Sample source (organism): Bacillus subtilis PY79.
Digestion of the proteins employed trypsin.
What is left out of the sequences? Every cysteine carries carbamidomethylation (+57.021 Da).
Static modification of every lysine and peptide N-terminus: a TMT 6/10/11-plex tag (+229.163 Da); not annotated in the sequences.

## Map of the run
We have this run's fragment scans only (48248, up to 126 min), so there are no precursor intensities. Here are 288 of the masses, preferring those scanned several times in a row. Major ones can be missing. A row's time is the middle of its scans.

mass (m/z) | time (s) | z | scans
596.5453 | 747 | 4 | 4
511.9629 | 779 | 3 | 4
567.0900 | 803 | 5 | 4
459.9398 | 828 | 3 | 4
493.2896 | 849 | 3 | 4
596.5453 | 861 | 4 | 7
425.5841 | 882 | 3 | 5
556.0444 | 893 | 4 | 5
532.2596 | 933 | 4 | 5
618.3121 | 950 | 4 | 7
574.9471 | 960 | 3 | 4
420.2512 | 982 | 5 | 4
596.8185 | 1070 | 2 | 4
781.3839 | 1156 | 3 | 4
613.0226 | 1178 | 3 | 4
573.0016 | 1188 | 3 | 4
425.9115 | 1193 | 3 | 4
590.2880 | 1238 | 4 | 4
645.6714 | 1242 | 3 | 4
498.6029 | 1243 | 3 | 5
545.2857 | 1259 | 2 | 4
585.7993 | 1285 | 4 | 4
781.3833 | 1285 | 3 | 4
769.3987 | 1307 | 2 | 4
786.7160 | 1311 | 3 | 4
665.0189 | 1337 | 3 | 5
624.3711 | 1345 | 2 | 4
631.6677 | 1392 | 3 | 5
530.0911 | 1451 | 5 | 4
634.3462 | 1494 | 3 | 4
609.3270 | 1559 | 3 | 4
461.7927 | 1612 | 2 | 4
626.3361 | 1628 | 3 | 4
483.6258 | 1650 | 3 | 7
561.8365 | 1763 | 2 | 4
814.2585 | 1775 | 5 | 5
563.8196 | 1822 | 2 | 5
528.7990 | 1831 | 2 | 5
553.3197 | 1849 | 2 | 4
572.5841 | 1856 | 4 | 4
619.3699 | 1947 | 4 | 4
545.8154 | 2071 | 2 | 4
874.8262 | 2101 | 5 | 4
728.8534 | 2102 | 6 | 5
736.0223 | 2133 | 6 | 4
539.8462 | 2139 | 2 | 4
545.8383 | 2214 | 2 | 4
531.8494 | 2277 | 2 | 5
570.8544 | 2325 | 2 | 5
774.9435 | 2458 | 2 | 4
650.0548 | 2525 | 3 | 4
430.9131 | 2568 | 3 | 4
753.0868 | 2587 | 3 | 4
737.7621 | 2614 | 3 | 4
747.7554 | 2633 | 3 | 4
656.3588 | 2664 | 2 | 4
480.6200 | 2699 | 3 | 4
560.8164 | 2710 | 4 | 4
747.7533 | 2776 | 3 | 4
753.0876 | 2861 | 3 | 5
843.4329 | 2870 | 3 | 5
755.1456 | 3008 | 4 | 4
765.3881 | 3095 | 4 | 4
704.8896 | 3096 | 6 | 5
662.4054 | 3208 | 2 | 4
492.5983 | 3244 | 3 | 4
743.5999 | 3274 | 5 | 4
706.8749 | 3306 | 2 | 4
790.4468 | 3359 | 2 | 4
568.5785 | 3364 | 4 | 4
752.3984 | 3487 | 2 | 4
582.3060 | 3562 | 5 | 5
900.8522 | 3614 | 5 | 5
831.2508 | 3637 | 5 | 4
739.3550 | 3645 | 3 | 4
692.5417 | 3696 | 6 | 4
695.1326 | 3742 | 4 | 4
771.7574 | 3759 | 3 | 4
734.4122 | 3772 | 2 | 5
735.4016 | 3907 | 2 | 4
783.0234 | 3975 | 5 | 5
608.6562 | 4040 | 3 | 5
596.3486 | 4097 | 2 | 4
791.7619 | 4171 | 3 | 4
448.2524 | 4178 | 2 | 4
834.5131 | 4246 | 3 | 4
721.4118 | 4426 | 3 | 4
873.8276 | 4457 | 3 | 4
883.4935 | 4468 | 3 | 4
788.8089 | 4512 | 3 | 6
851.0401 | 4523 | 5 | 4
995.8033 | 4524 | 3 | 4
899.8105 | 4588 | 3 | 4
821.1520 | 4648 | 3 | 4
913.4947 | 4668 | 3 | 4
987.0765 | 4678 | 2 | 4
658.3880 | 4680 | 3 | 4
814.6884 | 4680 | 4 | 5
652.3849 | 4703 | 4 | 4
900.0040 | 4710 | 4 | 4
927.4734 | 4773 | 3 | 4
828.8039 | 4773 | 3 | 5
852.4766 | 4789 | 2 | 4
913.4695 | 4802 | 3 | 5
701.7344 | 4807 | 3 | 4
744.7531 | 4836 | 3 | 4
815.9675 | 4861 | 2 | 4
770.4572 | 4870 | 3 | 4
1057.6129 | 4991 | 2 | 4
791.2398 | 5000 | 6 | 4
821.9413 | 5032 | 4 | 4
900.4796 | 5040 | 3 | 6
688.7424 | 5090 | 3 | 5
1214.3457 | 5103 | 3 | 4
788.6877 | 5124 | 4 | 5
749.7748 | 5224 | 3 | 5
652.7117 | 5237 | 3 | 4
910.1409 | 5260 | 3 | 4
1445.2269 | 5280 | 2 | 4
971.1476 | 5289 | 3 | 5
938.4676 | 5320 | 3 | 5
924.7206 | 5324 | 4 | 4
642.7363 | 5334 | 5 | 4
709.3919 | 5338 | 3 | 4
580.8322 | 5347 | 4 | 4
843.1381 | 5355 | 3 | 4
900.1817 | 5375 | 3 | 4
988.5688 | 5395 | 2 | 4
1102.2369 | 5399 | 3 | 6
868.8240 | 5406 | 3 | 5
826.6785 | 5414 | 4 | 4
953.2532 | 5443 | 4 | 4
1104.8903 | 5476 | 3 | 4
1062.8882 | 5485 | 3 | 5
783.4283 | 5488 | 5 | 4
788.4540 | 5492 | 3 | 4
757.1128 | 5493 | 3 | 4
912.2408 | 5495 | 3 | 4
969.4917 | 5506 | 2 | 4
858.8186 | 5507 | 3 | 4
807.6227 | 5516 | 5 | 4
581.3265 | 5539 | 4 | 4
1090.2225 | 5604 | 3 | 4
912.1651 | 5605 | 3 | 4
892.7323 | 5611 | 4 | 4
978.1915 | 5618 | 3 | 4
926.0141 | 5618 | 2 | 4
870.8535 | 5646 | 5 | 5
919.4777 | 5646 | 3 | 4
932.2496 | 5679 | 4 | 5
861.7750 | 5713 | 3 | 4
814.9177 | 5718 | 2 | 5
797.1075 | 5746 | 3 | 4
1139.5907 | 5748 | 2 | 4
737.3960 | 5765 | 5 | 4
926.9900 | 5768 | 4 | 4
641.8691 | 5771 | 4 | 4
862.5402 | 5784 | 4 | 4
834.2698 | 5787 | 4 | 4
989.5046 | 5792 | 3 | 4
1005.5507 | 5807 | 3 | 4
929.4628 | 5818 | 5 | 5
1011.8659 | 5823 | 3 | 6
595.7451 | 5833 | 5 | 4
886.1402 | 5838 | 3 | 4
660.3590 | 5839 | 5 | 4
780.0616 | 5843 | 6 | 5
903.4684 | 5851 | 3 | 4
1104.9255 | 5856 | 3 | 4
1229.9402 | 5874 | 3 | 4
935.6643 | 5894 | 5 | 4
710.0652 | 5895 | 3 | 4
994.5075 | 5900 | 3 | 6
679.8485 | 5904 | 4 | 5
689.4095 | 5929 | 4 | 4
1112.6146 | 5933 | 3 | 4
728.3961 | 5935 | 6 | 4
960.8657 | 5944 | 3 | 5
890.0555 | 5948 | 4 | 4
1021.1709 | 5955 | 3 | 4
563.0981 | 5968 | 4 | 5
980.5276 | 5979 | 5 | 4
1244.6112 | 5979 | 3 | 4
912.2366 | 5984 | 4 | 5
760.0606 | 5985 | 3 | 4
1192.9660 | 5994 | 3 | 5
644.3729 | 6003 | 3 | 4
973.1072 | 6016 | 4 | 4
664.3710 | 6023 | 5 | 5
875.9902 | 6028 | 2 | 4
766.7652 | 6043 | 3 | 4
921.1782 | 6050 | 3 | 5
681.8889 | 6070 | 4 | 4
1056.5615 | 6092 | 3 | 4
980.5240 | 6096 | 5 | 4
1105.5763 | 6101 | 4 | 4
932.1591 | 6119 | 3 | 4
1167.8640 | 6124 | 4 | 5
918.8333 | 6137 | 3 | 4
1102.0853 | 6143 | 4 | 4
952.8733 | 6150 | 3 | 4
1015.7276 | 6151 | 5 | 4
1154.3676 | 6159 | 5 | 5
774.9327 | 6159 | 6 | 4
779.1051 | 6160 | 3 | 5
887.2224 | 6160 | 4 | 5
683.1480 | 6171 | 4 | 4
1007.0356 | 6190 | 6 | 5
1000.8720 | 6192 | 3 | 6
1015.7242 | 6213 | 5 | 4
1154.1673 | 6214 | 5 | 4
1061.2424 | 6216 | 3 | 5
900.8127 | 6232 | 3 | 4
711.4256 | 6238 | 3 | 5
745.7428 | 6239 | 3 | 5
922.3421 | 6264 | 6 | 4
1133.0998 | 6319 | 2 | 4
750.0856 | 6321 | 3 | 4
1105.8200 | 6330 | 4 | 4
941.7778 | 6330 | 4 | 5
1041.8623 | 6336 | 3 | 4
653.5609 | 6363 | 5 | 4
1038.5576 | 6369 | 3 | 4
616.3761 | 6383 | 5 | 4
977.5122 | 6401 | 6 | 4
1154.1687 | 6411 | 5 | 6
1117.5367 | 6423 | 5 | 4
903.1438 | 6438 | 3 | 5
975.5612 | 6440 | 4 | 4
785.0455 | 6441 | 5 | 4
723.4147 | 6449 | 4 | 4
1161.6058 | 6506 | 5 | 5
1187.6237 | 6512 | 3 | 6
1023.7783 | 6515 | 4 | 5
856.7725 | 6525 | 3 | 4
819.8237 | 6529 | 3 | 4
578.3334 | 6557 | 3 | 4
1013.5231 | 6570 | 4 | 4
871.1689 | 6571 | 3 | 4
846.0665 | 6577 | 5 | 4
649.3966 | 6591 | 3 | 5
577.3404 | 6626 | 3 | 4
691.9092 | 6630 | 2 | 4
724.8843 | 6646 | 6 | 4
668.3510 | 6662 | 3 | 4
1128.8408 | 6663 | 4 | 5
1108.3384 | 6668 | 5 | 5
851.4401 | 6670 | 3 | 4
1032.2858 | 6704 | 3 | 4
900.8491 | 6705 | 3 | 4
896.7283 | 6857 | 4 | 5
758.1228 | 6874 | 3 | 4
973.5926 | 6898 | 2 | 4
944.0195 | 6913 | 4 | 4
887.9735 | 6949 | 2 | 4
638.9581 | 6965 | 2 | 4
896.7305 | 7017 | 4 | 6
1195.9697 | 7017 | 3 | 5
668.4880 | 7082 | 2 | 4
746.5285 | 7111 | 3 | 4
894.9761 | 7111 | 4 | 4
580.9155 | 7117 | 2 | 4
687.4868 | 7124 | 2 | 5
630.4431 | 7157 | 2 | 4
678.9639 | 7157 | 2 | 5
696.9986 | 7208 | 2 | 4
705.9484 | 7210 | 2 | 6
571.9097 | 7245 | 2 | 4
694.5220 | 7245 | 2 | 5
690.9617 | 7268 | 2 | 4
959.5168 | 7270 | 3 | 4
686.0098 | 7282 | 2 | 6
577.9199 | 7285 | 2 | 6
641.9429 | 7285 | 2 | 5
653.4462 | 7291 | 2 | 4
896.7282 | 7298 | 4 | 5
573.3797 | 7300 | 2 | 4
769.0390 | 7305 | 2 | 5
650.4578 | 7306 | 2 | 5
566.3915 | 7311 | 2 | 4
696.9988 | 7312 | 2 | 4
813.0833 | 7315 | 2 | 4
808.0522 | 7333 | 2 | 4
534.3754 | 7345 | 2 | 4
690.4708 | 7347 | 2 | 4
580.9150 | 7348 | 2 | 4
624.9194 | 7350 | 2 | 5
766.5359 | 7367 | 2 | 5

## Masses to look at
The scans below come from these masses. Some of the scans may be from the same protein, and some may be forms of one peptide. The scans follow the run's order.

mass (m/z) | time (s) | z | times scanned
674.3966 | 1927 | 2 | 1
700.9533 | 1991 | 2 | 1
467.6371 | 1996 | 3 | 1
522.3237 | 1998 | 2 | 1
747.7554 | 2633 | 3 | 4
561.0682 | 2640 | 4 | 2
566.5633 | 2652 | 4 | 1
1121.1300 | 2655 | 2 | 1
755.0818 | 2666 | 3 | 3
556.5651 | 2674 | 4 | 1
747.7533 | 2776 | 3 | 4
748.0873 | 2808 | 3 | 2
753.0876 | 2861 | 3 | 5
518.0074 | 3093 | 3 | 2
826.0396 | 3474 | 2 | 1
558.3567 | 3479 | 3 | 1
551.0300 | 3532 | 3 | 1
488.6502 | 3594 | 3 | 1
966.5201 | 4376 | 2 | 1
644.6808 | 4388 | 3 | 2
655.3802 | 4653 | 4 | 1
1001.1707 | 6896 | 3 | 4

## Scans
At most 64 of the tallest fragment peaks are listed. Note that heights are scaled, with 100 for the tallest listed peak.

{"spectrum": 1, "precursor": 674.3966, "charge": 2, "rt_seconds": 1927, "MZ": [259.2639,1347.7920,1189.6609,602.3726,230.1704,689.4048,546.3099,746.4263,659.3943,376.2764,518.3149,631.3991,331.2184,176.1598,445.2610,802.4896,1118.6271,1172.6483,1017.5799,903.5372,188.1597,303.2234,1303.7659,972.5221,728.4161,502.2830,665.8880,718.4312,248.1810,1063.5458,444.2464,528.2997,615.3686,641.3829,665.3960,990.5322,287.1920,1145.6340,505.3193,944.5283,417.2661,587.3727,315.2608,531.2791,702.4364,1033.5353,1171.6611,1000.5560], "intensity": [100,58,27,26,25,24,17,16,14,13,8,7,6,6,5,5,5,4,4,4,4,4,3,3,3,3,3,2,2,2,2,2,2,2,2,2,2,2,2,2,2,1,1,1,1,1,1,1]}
Candidates: {"TNTISPEK": 0.99}
Protein: Spore coat protein E (cotE, P14016)
Fragment assignments: 376.2764 y1, 505.3193 y2, 602.3726 y3, 689.4048 y4, 802.4896 y5, 903.5372 y6, 1017.5799 y7, 331.2184 b1, 445.2610 b2, 546.3099 b3, 659.3943 b4, 746.4263 b5, 972.5221 b7, 1000.5560 y7-NH3, 528.2997 b3-H2O, 641.3829 b4-H2O, 728.4161 b5-H2O, 303.2234 a1, 417.2661 a2, 518.3149 a3, 631.3991 a4, 718.4312 a5, 944.5283 a7, 665.3960 prec-H2O²⁺, 665.8880 prec-NH3²⁺, 1347.7920 prec, 230.1704 cleaved tag

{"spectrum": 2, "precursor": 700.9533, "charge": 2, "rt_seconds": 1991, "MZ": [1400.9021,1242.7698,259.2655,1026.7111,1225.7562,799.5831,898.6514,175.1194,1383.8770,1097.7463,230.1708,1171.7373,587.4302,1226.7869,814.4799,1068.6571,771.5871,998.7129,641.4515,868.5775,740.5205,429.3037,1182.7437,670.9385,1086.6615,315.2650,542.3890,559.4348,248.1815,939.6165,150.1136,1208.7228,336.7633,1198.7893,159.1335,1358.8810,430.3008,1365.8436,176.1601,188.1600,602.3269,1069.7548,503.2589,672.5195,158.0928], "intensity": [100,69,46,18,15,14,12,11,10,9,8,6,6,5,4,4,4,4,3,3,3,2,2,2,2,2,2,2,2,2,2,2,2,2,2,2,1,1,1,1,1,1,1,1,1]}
Candidates: {"KIVVQAER": 0.99}
Protein: Spore coat protein E (cotE, P14016)
Fragment assignments: 175.1194 y1, 503.2589 y4, 602.3269 y5, 814.4799 y7, 587.4302 b1, 799.5831 b3, 898.6514 b4, 1026.7111 b5, 1097.7463 b6, 1226.7869 b7, 158.0928 y1-NH3, 559.4348 a1, 672.5195 a2, 771.5871 a3, 998.7129 a5, 1069.7548 a6, 1198.7893 a7, 1400.9021 prec, 230.1708 cleaved tag

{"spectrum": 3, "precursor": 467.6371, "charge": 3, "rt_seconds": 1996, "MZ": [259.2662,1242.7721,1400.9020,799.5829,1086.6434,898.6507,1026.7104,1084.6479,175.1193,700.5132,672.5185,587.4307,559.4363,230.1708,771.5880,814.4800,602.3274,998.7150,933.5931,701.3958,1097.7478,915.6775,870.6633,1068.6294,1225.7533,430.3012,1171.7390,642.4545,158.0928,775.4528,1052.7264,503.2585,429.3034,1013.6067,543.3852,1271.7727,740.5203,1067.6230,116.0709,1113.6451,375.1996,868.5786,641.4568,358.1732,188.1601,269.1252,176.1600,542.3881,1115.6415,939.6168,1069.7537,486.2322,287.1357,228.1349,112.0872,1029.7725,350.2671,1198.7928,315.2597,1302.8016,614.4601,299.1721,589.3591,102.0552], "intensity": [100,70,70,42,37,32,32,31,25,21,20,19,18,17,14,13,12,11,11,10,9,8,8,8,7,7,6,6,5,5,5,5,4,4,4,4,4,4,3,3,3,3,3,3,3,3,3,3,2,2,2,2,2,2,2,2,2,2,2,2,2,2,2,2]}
The same neutral mass as scan 2, in a different charge state and at about the same time. Shared peaks include scan 2's b3, b4, b5, b6, y1, y4, y5 and y7.
Candidates: {"KIVVQAER": 0.99}
Protein: Spore coat protein E (cotE, P14016)
Fragment assignments: 175.1193 y1, 375.1996 y3, 503.2585 y4, 602.3274 y5, 701.3958 y6, 814.4800 y7, 587.4307 b1, 700.5132 b2, 799.5829 b3, 898.6507 b4, 1026.7104 b5, 1097.7478 b6, 158.0928 y1-NH3, 287.1357 y2-NH3, 358.1732 y3-NH3, 486.2322 y4-NH3, 559.4363 a1, 672.5185 a2, 771.5880 a3, 998.7150 a5, 1069.7537 a6, 1400.9020 prec, 299.1721 internal VQA, 102.0552 immonium E, 112.0872 immonium R-NH3, 230.1708 cleaved tag

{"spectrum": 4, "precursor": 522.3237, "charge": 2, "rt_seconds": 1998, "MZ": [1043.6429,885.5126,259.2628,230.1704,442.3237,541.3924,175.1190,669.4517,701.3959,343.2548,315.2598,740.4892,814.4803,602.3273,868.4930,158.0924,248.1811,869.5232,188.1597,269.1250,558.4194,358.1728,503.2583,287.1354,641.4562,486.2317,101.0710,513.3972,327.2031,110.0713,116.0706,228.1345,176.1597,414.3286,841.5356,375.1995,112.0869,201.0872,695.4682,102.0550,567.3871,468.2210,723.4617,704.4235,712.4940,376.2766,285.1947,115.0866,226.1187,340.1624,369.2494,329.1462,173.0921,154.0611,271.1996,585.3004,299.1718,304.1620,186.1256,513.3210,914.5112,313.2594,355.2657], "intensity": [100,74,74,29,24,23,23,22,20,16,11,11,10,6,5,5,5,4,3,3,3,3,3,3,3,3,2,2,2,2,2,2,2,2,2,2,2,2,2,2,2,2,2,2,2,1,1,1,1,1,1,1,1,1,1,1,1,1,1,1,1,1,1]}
Against scan 3, this peptide measures about 357.26 Da lighter. The peaks in common include that scan's y1, y3, y4, y5 and y6. Moved by the same mass: that scan's b2 to 343.2548 (b1 here), b3 to 442.3237 (b2 here), b4 to 541.3924 (b3 here), b5 to 669.4517 (b4 here), b6 to 740.4892 (b5 here).
Candidates: {"IVVQAER": 0.99}
Protein: Spore coat protein E (cotE, P14016)
Fragment assignments: 175.1190 y1, 304.1620 y2, 375.1995 y3, 503.2583 y4, 602.3273 y5, 701.3959 y6, 343.2548 b1, 442.3237 b2, 541.3924 b3, 669.4517 b4, 740.4892 b5, 869.5232 b6, 158.0924 y1-NH3, 287.1354 y2-NH3, 358.1728 y3-NH3, 486.2317 y4-NH3, 585.3004 y5-NH3, 723.4617 b5-NH3, 315.2598 a1, 414.3286 a2, 513.3972 a3, 641.4562 a4, 712.4940 a5, 841.5356 a6, 513.3210 prec-H2O²⁺, 1043.6429 prec, 299.1718 internal VQA, 327.2031 internal VVQ, 329.1462 internal QAE, 101.0710 immonium Q, 102.0550 immonium E, 112.0869 immonium R-NH3, 230.1704 cleaved tag

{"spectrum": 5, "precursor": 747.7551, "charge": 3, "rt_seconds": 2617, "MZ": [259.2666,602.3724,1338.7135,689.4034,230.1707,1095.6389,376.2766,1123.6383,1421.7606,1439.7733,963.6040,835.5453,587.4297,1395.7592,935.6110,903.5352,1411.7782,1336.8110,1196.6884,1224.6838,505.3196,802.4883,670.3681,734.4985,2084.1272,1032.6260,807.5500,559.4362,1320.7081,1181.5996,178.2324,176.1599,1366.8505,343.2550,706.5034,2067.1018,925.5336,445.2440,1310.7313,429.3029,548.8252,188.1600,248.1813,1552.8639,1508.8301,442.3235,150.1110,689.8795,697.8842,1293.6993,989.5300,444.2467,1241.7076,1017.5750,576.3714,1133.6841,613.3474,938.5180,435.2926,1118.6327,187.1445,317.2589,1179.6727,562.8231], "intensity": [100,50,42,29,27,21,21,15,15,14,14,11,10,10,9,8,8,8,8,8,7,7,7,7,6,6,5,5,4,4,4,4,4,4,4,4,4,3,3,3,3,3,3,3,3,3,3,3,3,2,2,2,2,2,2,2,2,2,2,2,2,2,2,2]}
Against scan 1, the neutral mass is about 893.46 Da heavier. Shared peaks include scan 1's y1, y2, y3, y4, y5, y6 and y7. Shifted by that mass: that scan's b1 to 1224.6838 (b6 here), b3 to 1439.7733 (b8 here), b4 to 1552.8639 (b9 here).
Candidates: {"KFTQCTNTISPEK": 0.99}
Protein: Spore coat protein E (cotE, P14016)
Fragment assignments: 376.2766 y1, 505.3196 y2, 602.3724 y3, 689.4034 y4, 802.4883 y5, 903.5352 y6, 1017.5750 y7, 1118.6327 y8, 587.4297 b1, 734.4985 b2, 835.5453 b3, 963.6040 b4, 1123.6383 b5, 1224.6838 b6, 1439.7733 b8, 1552.8639 b9, 1320.7081 b7-H2O, 1421.7606 b8-H2O, 559.4362 a1, 706.5034 a2, 807.5500 a3, 935.6110 a4, 1095.6389 a5, 1196.6884 a6, 1411.7782 a8, 230.1707 cleaved tag

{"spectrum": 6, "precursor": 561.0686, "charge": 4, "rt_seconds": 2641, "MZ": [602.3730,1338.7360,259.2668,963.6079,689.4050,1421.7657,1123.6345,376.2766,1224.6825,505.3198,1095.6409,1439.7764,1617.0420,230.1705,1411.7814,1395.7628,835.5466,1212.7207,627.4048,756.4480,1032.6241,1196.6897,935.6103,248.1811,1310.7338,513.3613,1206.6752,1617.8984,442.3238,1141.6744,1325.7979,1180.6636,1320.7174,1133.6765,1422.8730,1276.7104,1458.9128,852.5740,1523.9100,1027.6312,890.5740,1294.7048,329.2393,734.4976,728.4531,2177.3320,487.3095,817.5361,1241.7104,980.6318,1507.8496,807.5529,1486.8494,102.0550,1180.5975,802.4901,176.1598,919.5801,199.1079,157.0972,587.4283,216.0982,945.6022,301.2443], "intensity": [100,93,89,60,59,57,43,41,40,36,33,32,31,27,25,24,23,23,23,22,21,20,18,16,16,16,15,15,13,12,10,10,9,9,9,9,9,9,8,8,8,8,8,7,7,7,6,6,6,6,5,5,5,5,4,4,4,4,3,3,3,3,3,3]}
The same neutral mass as scan 5, at another charge and at about the same time. Shared peaks include that scan's b5, b6, b8, y1, y2, y3, y4 and y5.
Candidates: {"KFTQCTNTISPEK": 0.99}
Protein: Spore coat protein E (cotE, P14016)
Fragment assignments: 376.2766 y1, 505.3198 y2, 602.3730 y3, 689.4050 y4, 802.4901 y5, 587.4283 b1, 734.4976 b2, 835.5466 b3, 963.6079 b4, 1123.6345 b5, 1224.6825 b6, 1338.7360 b7, 1439.7764 b8, 487.3095 y2-H2O, 817.5361 b3-H2O, 945.6022 b4-H2O, 1206.6752 b6-H2O, 1320.7174 b7-H2O, 1421.7657 b8-H2O, 807.5529 a3, 935.6103 a4, 1095.6409 a5, 1196.6897 a6, 1310.7338 a7, 1411.7814 a8, 216.0982 internal TN, 102.0550 immonium E, 230.1705 cleaved tag

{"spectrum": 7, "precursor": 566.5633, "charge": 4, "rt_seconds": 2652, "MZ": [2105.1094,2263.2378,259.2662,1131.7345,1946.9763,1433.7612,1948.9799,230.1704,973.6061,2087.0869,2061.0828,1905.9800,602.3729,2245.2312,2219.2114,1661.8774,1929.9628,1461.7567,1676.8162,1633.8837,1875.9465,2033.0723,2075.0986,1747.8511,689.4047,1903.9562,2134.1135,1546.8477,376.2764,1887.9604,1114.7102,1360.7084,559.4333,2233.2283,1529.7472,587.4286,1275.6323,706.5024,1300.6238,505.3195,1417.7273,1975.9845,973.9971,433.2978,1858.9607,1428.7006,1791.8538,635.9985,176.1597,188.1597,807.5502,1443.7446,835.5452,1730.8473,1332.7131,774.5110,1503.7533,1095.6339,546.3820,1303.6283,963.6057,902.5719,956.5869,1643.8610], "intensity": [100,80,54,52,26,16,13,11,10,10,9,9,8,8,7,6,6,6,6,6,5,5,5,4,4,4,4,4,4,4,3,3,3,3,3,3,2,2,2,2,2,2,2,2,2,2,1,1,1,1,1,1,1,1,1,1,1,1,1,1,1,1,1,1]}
Candidates: unidentified

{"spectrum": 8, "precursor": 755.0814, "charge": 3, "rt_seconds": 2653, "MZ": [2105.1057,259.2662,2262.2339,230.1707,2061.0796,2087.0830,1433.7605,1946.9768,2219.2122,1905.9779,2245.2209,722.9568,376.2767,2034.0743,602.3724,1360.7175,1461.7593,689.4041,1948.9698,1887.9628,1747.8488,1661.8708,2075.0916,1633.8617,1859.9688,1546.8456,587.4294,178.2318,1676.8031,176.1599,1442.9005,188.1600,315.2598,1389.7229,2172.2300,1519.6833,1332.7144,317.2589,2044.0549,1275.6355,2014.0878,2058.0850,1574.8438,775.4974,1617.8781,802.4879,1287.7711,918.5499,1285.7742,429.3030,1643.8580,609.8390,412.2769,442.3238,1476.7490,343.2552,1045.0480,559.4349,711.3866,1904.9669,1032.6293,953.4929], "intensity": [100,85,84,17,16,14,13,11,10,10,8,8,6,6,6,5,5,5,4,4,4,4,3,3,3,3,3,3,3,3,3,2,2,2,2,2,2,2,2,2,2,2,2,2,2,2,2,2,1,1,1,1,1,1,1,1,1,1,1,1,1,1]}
Candidates: unknown

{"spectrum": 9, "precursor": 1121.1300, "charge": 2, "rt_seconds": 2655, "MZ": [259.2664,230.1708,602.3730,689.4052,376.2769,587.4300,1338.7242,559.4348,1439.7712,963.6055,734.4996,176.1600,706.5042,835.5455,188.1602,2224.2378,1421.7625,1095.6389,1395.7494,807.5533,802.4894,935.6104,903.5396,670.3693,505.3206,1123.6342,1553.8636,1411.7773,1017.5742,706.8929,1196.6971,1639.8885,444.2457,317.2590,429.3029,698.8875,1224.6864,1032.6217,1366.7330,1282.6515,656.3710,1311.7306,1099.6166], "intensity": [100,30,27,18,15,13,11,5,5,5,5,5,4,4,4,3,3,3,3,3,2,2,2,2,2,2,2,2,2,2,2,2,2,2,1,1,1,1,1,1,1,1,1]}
Same neutral mass as scan 6, at another charge and at about the same time. Shared peaks include scan 6's b6, b7, b8, y1, y2, y3, y4 and y5.
Candidates: {"KFTQCTNTISPEK": 0.99}
Protein: Spore coat protein E (cotE, P14016)
Fragment assignments: 376.2769 y1, 505.3206 y2, 602.3730 y3, 689.4052 y4, 802.4894 y5, 903.5396 y6, 1017.5742 y7, 587.4300 b1, 734.4996 b2, 835.5455 b3, 963.6055 b4, 1123.6342 b5, 1224.6864 b6, 1338.7242 b7, 1439.7712 b8, 1639.8885 b10, 1421.7625 b8-H2O, 559.4348 a1, 706.5042 a2, 807.5533 a3, 935.6104 a4, 1095.6389 a5, 1196.6971 a6, 1411.7773 a8, 230.1708 cleaved tag

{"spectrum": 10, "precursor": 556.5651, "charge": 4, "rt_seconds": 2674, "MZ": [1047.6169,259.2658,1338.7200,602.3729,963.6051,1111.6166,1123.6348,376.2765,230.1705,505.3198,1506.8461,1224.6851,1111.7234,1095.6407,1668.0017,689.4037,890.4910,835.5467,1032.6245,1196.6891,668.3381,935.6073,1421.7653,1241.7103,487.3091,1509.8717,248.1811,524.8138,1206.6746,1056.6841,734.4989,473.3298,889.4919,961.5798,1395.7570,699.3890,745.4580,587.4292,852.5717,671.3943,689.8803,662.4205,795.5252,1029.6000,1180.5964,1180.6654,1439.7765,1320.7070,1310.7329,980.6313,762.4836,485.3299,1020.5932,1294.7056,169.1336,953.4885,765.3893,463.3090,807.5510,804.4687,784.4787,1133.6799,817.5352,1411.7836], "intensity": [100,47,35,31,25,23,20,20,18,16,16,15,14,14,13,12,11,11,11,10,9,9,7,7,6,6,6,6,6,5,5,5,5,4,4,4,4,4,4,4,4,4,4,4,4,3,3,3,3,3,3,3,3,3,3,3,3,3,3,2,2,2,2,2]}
Compared with scan 5, the neutral mass is about 18.01 Da lighter. Recurring here: scan 5's b3, b4, b5, b6, y1, y2, y3 and y4. Moved by the same mass: that scan's b8 to 1421.7653.
Candidates: {"KFTQCTNT[-18.0106]ISPEK": 0.55, "KFTQCTNTIS[-18.0106]PEK": 0.15, "KFTQCT[-18.0106]NTISPEK": 0.10, "something unlisted": 0.20}
These differ only in where the modification sits.
Protein: Spore coat protein E (cotE, P14016), if the peptide is right
Fragment assignments (top candidate): 376.2765 y1, 505.3198 y2, 602.3729 y3, 689.4037 y4, 587.4292 b1, 734.4989 b2, 835.5467 b3, 963.6051 b4, 1123.6348 b5, 1224.6851 b6, 1338.7200 b7, 1421.7653 b8, 487.3091 y2-H2O, 671.3943 y4-H2O, 784.4787 y5-H2O, 817.5352 b3-H2O, 1206.6746 b6-H2O, 1320.7070 b7-H2O, 807.5510 a3, 935.6073 a4, 1095.6407 a5, 1196.6891 a6, 1310.7329 a7, 230.1705 cleaved tag

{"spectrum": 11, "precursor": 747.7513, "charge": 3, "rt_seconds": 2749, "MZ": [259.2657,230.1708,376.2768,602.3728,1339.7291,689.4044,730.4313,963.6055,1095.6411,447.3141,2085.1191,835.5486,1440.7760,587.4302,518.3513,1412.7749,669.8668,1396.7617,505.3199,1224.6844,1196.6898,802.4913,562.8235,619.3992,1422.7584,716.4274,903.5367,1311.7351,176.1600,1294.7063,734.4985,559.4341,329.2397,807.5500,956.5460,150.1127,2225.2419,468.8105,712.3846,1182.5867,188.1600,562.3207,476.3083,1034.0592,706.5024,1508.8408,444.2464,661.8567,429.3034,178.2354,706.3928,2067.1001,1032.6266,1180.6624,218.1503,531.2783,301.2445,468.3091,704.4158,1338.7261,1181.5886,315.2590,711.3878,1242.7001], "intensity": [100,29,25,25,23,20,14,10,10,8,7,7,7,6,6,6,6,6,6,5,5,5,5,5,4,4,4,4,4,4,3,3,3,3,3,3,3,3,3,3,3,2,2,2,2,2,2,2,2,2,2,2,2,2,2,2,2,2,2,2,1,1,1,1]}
Same precursor as scan 5, but 2 min later. Shared peaks include scan 5's b4, b6, y1, y2, y3, y4, y5 and y6.
Candidates: {"KFTQCTNTISPEK": 0.90}
Protein: Spore coat protein E (cotE, P14016)
Fragment assignments: 376.2768 y1, 505.3199 y2, 602.3728 y3, 689.4044 y4, 802.4913 y5, 903.5367 y6, 587.4302 b1, 734.4985 b2, 835.5486 b3, 963.6055 b4, 562.3207 b5²⁺, 1224.6844 b6, 1338.7261 b7, 669.8668 b7²⁺, 1422.7584 b8-NH3, 711.3878 b8-H2O²⁺, 559.4341 a1, 706.5024 a2, 807.5500 a3, 1196.6898 a6, 230.1708 cleaved tag

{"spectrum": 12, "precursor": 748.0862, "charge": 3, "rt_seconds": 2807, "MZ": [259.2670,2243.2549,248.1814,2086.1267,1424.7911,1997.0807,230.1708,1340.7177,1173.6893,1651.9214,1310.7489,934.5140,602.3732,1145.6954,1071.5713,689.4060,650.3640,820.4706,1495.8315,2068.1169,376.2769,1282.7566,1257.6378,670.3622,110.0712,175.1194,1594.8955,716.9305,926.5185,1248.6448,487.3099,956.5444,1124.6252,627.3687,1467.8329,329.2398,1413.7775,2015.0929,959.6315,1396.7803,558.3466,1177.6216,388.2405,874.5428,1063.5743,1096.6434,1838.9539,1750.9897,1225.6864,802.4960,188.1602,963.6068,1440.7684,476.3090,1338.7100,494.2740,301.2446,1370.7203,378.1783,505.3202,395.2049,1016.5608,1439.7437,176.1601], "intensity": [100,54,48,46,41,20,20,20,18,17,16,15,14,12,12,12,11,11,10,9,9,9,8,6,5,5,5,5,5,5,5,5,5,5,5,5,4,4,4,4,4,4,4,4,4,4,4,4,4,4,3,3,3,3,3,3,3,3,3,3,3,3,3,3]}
Against scan 9, this peptide measures about 0.99 Da heavier. Shared peaks include scan 9's y1, y2, y3, y4 and y5. Moved by the same mass: that scan's b5 to 1124.6252, b6 to 1225.6864, b8 to 1440.7684.
Candidates: {"KFTQ[+0.9840]CTNTISPEK": 0.50, "KFTQCTN[+0.9840]TISPEK": 0.35, "something unlisted": 0.15}
These differ only in where the modification sits.
Protein: Spore coat protein E (cotE, P14016)
Fragment assignments (top candidate): 376.2769 y1, 505.3202 y2, 602.3732 y3, 689.4060 y4, 802.4960 y5, 1124.6252 b5, 1225.6864 b6, 670.3622 b7²⁺, 1440.7684 b8, 487.3099 y2-H2O, 230.1708 cleaved tag

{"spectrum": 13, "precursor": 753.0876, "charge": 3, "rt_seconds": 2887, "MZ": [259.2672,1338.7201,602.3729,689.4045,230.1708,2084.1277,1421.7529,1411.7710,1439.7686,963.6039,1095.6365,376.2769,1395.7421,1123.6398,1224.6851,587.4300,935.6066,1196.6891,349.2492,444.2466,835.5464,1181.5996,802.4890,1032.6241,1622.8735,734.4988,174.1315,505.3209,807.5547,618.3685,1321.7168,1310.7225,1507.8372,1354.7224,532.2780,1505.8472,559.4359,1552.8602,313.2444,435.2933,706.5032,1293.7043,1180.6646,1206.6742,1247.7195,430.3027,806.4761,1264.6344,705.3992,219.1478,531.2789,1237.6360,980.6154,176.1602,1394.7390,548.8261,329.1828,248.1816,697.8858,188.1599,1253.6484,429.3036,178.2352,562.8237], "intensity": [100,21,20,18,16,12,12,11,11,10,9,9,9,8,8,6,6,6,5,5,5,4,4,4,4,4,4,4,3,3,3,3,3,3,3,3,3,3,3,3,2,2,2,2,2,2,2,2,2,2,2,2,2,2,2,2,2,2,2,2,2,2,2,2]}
Candidates: {"KFTQCTNTISP[+15.9949]EK": 0.50, "something unlisted": 0.50}
Protein: Spore coat protein E (cotE, P14016), if the peptide is right
Fragment assignments: 376.2769 y1, 505.3209 y2, 618.3685 y3, 705.3992 y4, 587.4300 b1, 734.4988 b2, 835.5464 b3, 963.6039 b4, 1123.6398 b5, 1224.6851 b6, 1338.7201 b7, 1439.7686 b8, 1552.8602 b9, 1206.6742 b6-H2O, 1421.7529 b8-H2O, 1622.8735 b10-NH3, 559.4359 a1, 706.5032 a2, 807.5547 a3, 935.6066 a4, 1095.6365 a5, 1196.6891 a6, 329.1828 internal NTI, 230.1708 cleaved tag

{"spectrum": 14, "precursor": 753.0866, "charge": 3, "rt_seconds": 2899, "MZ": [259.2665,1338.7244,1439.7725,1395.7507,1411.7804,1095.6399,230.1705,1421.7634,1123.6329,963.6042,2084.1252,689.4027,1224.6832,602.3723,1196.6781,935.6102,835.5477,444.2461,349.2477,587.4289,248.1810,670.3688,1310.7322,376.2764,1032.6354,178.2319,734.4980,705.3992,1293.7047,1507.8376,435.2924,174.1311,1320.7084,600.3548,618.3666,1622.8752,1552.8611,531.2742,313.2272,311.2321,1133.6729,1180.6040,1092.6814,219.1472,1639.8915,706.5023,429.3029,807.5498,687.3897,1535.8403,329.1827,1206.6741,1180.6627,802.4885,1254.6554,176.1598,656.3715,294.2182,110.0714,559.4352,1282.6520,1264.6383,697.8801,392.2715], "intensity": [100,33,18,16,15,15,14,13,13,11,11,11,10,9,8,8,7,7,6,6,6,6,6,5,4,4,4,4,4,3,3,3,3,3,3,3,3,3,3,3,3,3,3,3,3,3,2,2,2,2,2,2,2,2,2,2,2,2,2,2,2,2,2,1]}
Compared with scan 9, this peptide measures about 15.99 Da heavier. Recurring here: scan 9's b3, b4, b5, b6, b7, b8, b10 and y1. Moved by the same mass: that scan's y3 to 618.3666, y4 to 705.3992.
Candidates: {"KFTQCTNTISP[+15.9949]EK": 0.75, "something unlisted": 0.25}
Protein: Spore coat protein E (cotE, P14016), if the peptide is right
Fragment assignments: 376.2764 y1, 618.3666 y3, 705.3992 y4, 587.4289 b1, 294.2182 b1²⁺, 734.4980 b2, 835.5477 b3, 963.6042 b4, 1123.6329 b5, 1224.6832 b6, 1338.7244 b7, 1439.7725 b8, 1552.8611 b9, 1639.8915 b10, 600.3548 y3-H2O, 687.3897 y4-H2O, 1206.6741 b6-H2O, 1320.7084 b7-H2O, 1421.7634 b8-H2O, 1535.8403 b9-NH3, 1622.8752 b10-NH3, 559.4352 a1, 706.5023 a2, 807.5498 a3, 935.6102 a4, 1095.6399 a5, 1310.7322 a7, 1411.7804 a8, 329.1827 internal NTI, 230.1705 cleaved tag

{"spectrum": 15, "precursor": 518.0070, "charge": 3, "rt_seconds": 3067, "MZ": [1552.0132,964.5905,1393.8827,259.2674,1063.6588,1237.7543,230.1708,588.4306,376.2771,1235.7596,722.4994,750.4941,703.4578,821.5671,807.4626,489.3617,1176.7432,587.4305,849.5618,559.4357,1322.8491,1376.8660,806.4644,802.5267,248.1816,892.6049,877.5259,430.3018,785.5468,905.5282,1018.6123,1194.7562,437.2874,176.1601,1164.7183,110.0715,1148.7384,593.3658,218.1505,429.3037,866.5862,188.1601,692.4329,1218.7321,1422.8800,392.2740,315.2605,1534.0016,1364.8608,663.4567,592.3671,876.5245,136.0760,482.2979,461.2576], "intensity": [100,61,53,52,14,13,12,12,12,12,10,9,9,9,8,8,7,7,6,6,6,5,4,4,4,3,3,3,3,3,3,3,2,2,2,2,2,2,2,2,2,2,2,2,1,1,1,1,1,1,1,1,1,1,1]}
Candidates: {"KYVDVIK": 0.99}
Protein: Spore coat protein E (cotE, P14016)
Fragment assignments: 376.2771 y1, 489.3617 y2, 588.4306 y3, 703.4578 y4, 802.5267 y5, 587.4305 b1, 750.4941 b2, 849.5618 b3, 964.5905 b4, 1063.6588 b5, 1176.7432 b6, 559.4357 a1, 722.4994 a2, 821.5671 a3, 1552.0132 prec, 136.0760 immonium Y, 230.1708 cleaved tag

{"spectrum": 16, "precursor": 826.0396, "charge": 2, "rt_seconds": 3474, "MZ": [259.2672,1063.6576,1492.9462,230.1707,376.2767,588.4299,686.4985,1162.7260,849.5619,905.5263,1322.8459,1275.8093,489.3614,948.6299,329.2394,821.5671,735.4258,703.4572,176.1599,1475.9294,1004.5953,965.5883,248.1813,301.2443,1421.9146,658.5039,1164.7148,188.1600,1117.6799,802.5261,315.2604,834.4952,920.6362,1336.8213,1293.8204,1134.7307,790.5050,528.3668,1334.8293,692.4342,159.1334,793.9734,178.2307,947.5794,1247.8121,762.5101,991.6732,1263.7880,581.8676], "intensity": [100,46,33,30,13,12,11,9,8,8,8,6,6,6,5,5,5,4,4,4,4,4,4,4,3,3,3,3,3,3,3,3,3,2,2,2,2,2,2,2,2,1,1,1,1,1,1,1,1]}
Relative to scan 15, this peptide measures about 99.07 Da heavier. Recurring here: scan 15's y1, y2, y3, y4 and y5. Shifted by that mass: scan 15's b1 to 686.4985 (b2 here), b2 to 849.5619 (b3 here), b3 to 948.6299 (b4 here), b4 to 1063.6576 (b5 here), b5 to 1162.7260 (b6 here).
Candidates: {"VKYVDVIK": 0.99}
Protein: Spore coat protein E (cotE, P14016)
Fragment assignments: 376.2767 y1, 489.3614 y2, 588.4299 y3, 703.4572 y4, 802.5261 y5, 965.5883 y6, 1322.8459 y7, 329.2394 b1, 686.4985 b2, 849.5619 b3, 948.6299 b4, 1063.6576 b5, 1162.7260 b6, 581.8676 b6²⁺, 1275.8093 b7, 947.5794 y6-H2O, 301.2443 a1, 658.5039 a2, 821.5671 a3, 920.6362 a4, 1134.7307 a6, 1247.8121 a7, 735.4258 internal KYVD, 230.1707 cleaved tag

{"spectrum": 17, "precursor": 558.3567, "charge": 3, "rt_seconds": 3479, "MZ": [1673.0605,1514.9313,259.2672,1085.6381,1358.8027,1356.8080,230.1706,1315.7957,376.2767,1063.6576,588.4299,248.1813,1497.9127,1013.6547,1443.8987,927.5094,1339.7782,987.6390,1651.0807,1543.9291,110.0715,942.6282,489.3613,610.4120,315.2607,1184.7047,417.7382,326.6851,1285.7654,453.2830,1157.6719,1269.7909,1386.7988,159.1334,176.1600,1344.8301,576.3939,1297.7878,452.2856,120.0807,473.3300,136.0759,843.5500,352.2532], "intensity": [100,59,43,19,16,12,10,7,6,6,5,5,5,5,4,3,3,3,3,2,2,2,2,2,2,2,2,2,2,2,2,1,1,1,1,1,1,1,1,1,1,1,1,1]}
Candidates: {"VKYVDVIK plus a sodium ion in place of a proton (+21.982 Da), site not determined": 0.40, "something unlisted": 0.60}
Protein: Spore coat protein E (cotE, P14016), if the peptide is right
Fragment assignments: 376.2767 y1, 489.3613 y2, 588.4299 y3, 1344.8301 y7, 1085.6381 b5, 1184.7047 b6, 1297.7878 b7, 1269.7909 a7, 1673.0605 prec, 136.0759 immonium Y, 230.1706 cleaved tag

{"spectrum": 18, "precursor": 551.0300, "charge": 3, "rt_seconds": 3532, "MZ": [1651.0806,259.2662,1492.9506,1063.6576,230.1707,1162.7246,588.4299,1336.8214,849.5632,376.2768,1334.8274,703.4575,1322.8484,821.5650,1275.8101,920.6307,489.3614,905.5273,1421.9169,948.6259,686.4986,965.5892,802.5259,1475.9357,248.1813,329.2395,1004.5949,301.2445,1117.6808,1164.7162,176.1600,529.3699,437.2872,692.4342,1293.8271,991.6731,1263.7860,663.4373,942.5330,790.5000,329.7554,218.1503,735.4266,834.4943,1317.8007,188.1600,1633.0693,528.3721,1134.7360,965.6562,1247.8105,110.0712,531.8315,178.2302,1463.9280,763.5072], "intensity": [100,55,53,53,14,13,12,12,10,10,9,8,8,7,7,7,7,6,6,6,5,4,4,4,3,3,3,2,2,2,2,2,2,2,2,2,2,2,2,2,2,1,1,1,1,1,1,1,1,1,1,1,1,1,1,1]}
The same neutral mass as scan 16, in a different charge state. The peaks in common include scan 16's b7, y1, y2, y3, y4, y5, y6 and y7.
Candidates: {"VKYVDVIK": 0.99}
Protein: Spore coat protein E (cotE, P14016)
Fragment assignments: 376.2768 y1, 489.3614 y2, 588.4299 y3, 703.4575 y4, 802.5259 y5, 965.5892 y6, 1322.8484 y7, 329.2395 b1, 686.4986 b2, 849.5632 b3, 948.6259 b4, 1063.6576 b5, 1162.7246 b6, 1275.8101 b7, 301.2445 a1, 821.5650 a3, 920.6307 a4, 1134.7360 a6, 1247.8105 a7, 1651.0806 prec, 735.4266 internal KYVD, 230.1707 cleaved tag

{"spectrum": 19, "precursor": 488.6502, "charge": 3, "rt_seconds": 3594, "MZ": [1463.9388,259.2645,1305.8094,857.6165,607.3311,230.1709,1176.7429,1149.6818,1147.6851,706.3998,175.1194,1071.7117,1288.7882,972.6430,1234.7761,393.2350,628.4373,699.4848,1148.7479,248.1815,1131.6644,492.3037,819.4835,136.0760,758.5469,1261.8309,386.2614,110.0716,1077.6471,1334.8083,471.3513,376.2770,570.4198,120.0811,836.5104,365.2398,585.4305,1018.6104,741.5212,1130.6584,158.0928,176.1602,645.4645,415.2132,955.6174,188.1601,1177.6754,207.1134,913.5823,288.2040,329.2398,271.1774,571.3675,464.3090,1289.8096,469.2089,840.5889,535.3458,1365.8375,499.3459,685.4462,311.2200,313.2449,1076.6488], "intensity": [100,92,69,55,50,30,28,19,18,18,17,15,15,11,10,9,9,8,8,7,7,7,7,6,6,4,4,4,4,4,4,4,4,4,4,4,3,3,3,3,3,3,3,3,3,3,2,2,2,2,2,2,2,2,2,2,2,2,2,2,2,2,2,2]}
Candidates: {"YVDVIKLR": 0.99}
Protein: Spore coat protein E (cotE, P14016)
Fragment assignments: 175.1194 y1, 288.2040 y2, 645.4645 y3, 758.5469 y4, 857.6165 y5, 972.6430 y6, 1071.7117 y7, 393.2350 b1, 492.3037 b2, 607.3311 b3, 706.3998 b4, 819.4835 b5, 1176.7429 b6, 158.0928 y1-NH3, 271.1774 y2-NH3, 628.4373 y3-NH3, 741.5212 y4-NH3, 840.5889 y5-NH3, 955.6174 y6-NH3, 365.2398 a1, 464.3090 a2, 1148.7479 a6, 1463.9388 prec, 570.4198 internal VIK, 685.4462 internal DVIK, 136.0760 immonium Y, 230.1709 cleaved tag

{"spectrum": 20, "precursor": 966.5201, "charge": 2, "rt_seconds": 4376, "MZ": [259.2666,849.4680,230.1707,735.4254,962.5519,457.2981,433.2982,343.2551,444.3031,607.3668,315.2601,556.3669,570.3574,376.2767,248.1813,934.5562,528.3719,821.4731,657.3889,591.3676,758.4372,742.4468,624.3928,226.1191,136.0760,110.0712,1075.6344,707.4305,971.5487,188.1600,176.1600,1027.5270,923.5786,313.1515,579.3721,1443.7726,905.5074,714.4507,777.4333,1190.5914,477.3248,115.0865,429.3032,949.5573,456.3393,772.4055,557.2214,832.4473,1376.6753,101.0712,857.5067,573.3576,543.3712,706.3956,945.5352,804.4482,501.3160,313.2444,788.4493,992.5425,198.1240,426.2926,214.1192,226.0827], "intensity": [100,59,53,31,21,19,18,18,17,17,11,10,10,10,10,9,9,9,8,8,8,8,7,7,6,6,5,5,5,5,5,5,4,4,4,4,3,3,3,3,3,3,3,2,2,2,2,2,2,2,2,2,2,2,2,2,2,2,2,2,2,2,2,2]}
Candidates: {"INVWYSYADNTK": 0.99}
Protein: Spore coat protein E (cotE, P14016)
Fragment assignments: 376.2767 y1, 477.3248 y2, 591.3676 y3, 706.3956 y4, 777.4333 y5, 1027.5270 y7, 1190.5914 y8, 1376.6753 y9, 343.2551 b1, 457.2981 b2, 556.3669 b3, 742.4468 b4, 905.5074 b5, 992.5425 b6, 573.3576 y3-H2O, 315.2601 a1, 429.3032 a2, 528.3719 a3, 714.4507 a4, 136.0760 immonium Y, 230.1707 cleaved tag

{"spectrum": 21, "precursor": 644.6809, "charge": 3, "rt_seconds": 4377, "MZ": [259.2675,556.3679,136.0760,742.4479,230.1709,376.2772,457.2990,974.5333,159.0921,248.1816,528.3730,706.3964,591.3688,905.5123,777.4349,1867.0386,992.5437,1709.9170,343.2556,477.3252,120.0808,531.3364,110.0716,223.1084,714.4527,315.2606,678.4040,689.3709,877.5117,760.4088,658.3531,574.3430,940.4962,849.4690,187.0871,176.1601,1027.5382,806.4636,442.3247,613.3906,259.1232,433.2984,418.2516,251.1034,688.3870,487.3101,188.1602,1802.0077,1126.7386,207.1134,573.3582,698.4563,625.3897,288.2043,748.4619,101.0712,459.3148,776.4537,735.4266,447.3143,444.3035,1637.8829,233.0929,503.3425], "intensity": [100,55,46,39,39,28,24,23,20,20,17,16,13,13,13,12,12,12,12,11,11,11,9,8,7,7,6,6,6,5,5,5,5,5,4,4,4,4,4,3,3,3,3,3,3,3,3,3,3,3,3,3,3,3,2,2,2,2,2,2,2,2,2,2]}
Same neutral mass as scan 20, in a different charge state and at about the same time. The peaks in common include that scan's b5, b6, y1, y2, y3, y4, y5 and y7.
Candidates: {"INVWYSYADNTK": 0.99}
Protein: Spore coat protein E (cotE, P14016)
Fragment assignments: 376.2772 y1, 477.3252 y2, 591.3688 y3, 706.3964 y4, 777.4349 y5, 940.4962 y6, 1027.5382 y7, 343.2556 b1, 457.2990 b2, 556.3679 b3, 742.4479 b4, 905.5123 b5, 992.5437 b6, 459.3148 y2-H2O, 573.3582 y3-H2O, 574.3430 y3-NH3, 688.3870 y4-H2O, 689.3709 y4-NH3, 760.4088 y5-NH3, 974.5333 b6-H2O, 315.2606 a1, 528.3730 a3, 714.4527 a4, 877.5117 a5, 223.1084 internal YS-CO, 233.0929 internal YS-H2O, 251.1034 internal YS, 136.0760 immonium Y, 159.0921 immonium W, 230.1709 cleaved tag

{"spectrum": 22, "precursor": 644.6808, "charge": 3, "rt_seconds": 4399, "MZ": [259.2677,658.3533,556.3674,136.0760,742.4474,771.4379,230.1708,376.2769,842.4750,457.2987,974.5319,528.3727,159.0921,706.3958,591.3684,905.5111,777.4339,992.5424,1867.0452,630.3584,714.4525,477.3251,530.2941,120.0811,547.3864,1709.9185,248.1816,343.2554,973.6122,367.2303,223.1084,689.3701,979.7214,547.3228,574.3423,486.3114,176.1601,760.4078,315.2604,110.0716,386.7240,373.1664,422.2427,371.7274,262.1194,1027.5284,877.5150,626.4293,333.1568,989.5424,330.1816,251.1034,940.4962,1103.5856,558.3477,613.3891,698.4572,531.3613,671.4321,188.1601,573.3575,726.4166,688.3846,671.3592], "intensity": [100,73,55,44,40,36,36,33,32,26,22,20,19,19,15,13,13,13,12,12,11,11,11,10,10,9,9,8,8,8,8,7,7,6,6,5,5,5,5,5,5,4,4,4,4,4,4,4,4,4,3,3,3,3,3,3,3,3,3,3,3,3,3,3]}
Same precursor as scan 21 and at about the same time. Recurring here: that scan's b6, y1, y2, y3, y4, y5, y6 and y7.
Candidates: {"INVWYSYADNTK": 0.99}
Protein: Spore coat protein E (cotE, P14016)
Fragment assignments: 376.2769 y1, 477.3251 y2, 591.3684 y3, 706.3958 y4, 777.4339 y5, 940.4962 y6, 1027.5284 y7, 343.2554 b1, 457.2987 b2, 556.3674 b3, 742.4474 b4, 905.5111 b5, 992.5424 b6, 573.3575 y3-H2O, 574.3423 y3-NH3, 688.3846 y4-H2O, 689.3701 y4-NH3, 760.4078 y5-NH3, 974.5319 b6-H2O, 315.2604 a1, 528.3727 a3, 714.4525 a4, 877.5150 a5, 223.1084 internal YS-CO, 251.1034 internal YS, 136.0760 immonium Y, 159.0921 immonium W, 230.1708 cleaved tag

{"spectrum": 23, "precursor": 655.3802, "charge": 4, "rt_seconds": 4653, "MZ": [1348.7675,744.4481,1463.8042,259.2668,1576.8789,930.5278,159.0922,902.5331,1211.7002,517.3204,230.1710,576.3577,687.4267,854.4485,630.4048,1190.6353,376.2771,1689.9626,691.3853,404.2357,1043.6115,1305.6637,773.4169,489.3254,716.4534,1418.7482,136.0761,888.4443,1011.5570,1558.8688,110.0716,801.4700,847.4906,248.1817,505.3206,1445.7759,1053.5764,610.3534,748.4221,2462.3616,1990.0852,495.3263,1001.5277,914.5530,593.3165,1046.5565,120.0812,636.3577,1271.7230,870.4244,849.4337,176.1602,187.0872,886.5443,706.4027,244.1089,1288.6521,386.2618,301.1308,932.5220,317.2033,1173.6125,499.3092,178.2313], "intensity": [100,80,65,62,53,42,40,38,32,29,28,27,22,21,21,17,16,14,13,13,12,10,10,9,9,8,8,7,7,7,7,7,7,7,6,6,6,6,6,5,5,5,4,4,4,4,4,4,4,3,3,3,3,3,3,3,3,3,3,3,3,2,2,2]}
Candidates: {"SSILGGWIINHKYDAEK": 0.99}
Protein: Spore coat protein E (cotE, P14016)
Fragment assignments: 376.2771 y1, 505.3206 y2, 576.3577 y3, 691.3853 y4, 854.4485 y5, 1211.7002 y6, 1348.7675 y7, 317.2033 b1, 404.2357 b2, 517.3204 b3, 630.4048 b4, 687.4267 b5, 744.4481 b6, 930.5278 b7, 1043.6115 b8, 748.4221 b16³⁺, 1445.7759 y8-NH3, 1558.8688 y9-NH3, 499.3092 b3-H2O, 489.3254 a3, 716.4534 a6, 902.5331 a7, 244.1089 internal GW, 301.1308 internal GGW, 495.3263 internal HK, 636.3577 internal KYD, 773.4169 internal HKYD, 110.0716 immonium H, 136.0761 immonium Y, 159.0922 immonium W, 230.1710 cleaved tag

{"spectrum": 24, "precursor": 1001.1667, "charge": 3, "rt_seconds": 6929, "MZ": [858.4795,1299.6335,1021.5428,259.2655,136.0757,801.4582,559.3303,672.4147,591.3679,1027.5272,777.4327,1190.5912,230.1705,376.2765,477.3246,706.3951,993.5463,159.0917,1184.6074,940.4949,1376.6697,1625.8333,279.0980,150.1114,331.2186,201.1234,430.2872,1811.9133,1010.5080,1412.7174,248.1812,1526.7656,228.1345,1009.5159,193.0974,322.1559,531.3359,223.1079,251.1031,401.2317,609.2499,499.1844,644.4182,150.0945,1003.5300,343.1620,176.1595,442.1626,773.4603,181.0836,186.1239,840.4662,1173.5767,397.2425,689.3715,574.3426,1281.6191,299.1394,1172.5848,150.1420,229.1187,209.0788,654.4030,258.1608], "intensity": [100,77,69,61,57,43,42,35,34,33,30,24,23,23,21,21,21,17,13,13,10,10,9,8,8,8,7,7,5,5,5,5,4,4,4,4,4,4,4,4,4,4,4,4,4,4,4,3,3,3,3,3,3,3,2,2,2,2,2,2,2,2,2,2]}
Against scan 20, this peptide measures about 1069.45 Da heavier. Shared peaks include that scan's y1, y2, y3, y4, y5, y7, y8 and y9. Shifted by that mass: that scan's b1 to 1412.7174 (b10 here), b2 to 1526.7656 (b11 here), b3 to 1625.8333 (b12 here), b4 to 1811.9133 (b13 here).
Candidates: {"TVEIEGYYDINVWYSYADNTK": 0.99}
Protein: Spore coat protein E (cotE, P14016)
Fragment assignments: 376.2765 y1, 477.3246 y2, 591.3679 y3, 706.3951 y4, 777.4327 y5, 940.4949 y6, 1027.5272 y7, 1190.5912 y8, 1376.6697 y9, 331.2186 b1, 430.2872 b2, 559.3303 b3, 672.4147 b4, 801.4582 b5, 858.4795 b6, 1021.5428 b7, 1184.6074 b8, 1299.6335 b9, 1412.7174 b10, 1526.7656 b11, 1625.8333 b12, 1811.9133 b13, 574.3426 y3-NH3, 689.3715 y4-NH3, 1009.5159 y7-H2O, 1010.5080 y7-NH3, 1172.5848 y8-H2O, 654.4030 b4-H2O, 840.4662 b6-H2O, 1003.5300 b7-H2O, 1281.6191 b9-H2O, 531.3359 a3, 644.4182 a4, 773.4603 a5, 993.5463 a7, 201.1234 internal VE-CO, 223.1079 internal YS-CO, 228.1345 internal IN, 229.1187 internal VE, 251.1031 internal YS, 279.0980 internal YD, 343.1620 internal DIN, 442.1626 internal YYD, 499.1844 internal GYYD, 136.0757 immonium Y, 159.0917 immonium W, 230.1705 cleaved tag

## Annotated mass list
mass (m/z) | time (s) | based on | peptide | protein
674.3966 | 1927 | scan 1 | TNTISPEK | cotE
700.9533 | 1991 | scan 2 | KIVVQAER | cotE
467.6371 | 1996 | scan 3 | KIVVQAER | cotE
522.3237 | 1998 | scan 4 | IVVQAER | cotE
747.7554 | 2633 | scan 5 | KFTQCTNTISPEK | cotE
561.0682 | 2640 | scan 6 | KFTQCTNTISPEK | cotE
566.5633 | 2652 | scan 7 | not assigned | -
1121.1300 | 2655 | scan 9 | KFTQCTNTISPEK | cotE
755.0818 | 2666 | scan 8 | not assigned | -
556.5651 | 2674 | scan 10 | KFTQCTNT[-18.0106]ISPEK (uncertain) | cotE, if the peptide is right
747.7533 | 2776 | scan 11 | KFTQCTNTISPEK | cotE
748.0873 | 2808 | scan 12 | KFTQ[+0.9840]CTNTISPEK (site uncertain) | cotE
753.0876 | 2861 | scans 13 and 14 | KFTQCTNTISP[+15.9949]EK (uncertain) | cotE, if the peptide is right
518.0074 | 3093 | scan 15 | KYVDVIK | cotE
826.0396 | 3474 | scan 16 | VKYVDVIK | cotE
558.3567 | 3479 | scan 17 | VKYVDVIK with a sodium ion in place of a proton (+21.982 Da); the site is not settled (only a guess) | cotE, if the peptide is right
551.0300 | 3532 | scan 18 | VKYVDVIK | cotE
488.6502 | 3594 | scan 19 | YVDVIKLR | cotE
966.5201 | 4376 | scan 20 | INVWYSYADNTK | cotE
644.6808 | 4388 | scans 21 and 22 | INVWYSYADNTK | cotE
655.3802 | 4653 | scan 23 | SSILGGWIINHKYDAEK | cotE
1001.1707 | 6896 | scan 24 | TVEIEGYYDINVWYSYADNTK | cotE

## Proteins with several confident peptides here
- Scans 1, 2, 3, 4, 5, 6, 9, 11, 12, 15, 16, 18, 19, 20, 21, 22, 23 and 24: 10 peptides of Spore coat protein E (cotE, P14016). These scans cover residues 18-30, 33-49, 53-73, 81-90 and 124-131 of its 181 residues. Scans 10, 13, 14 and 17 may belong here too.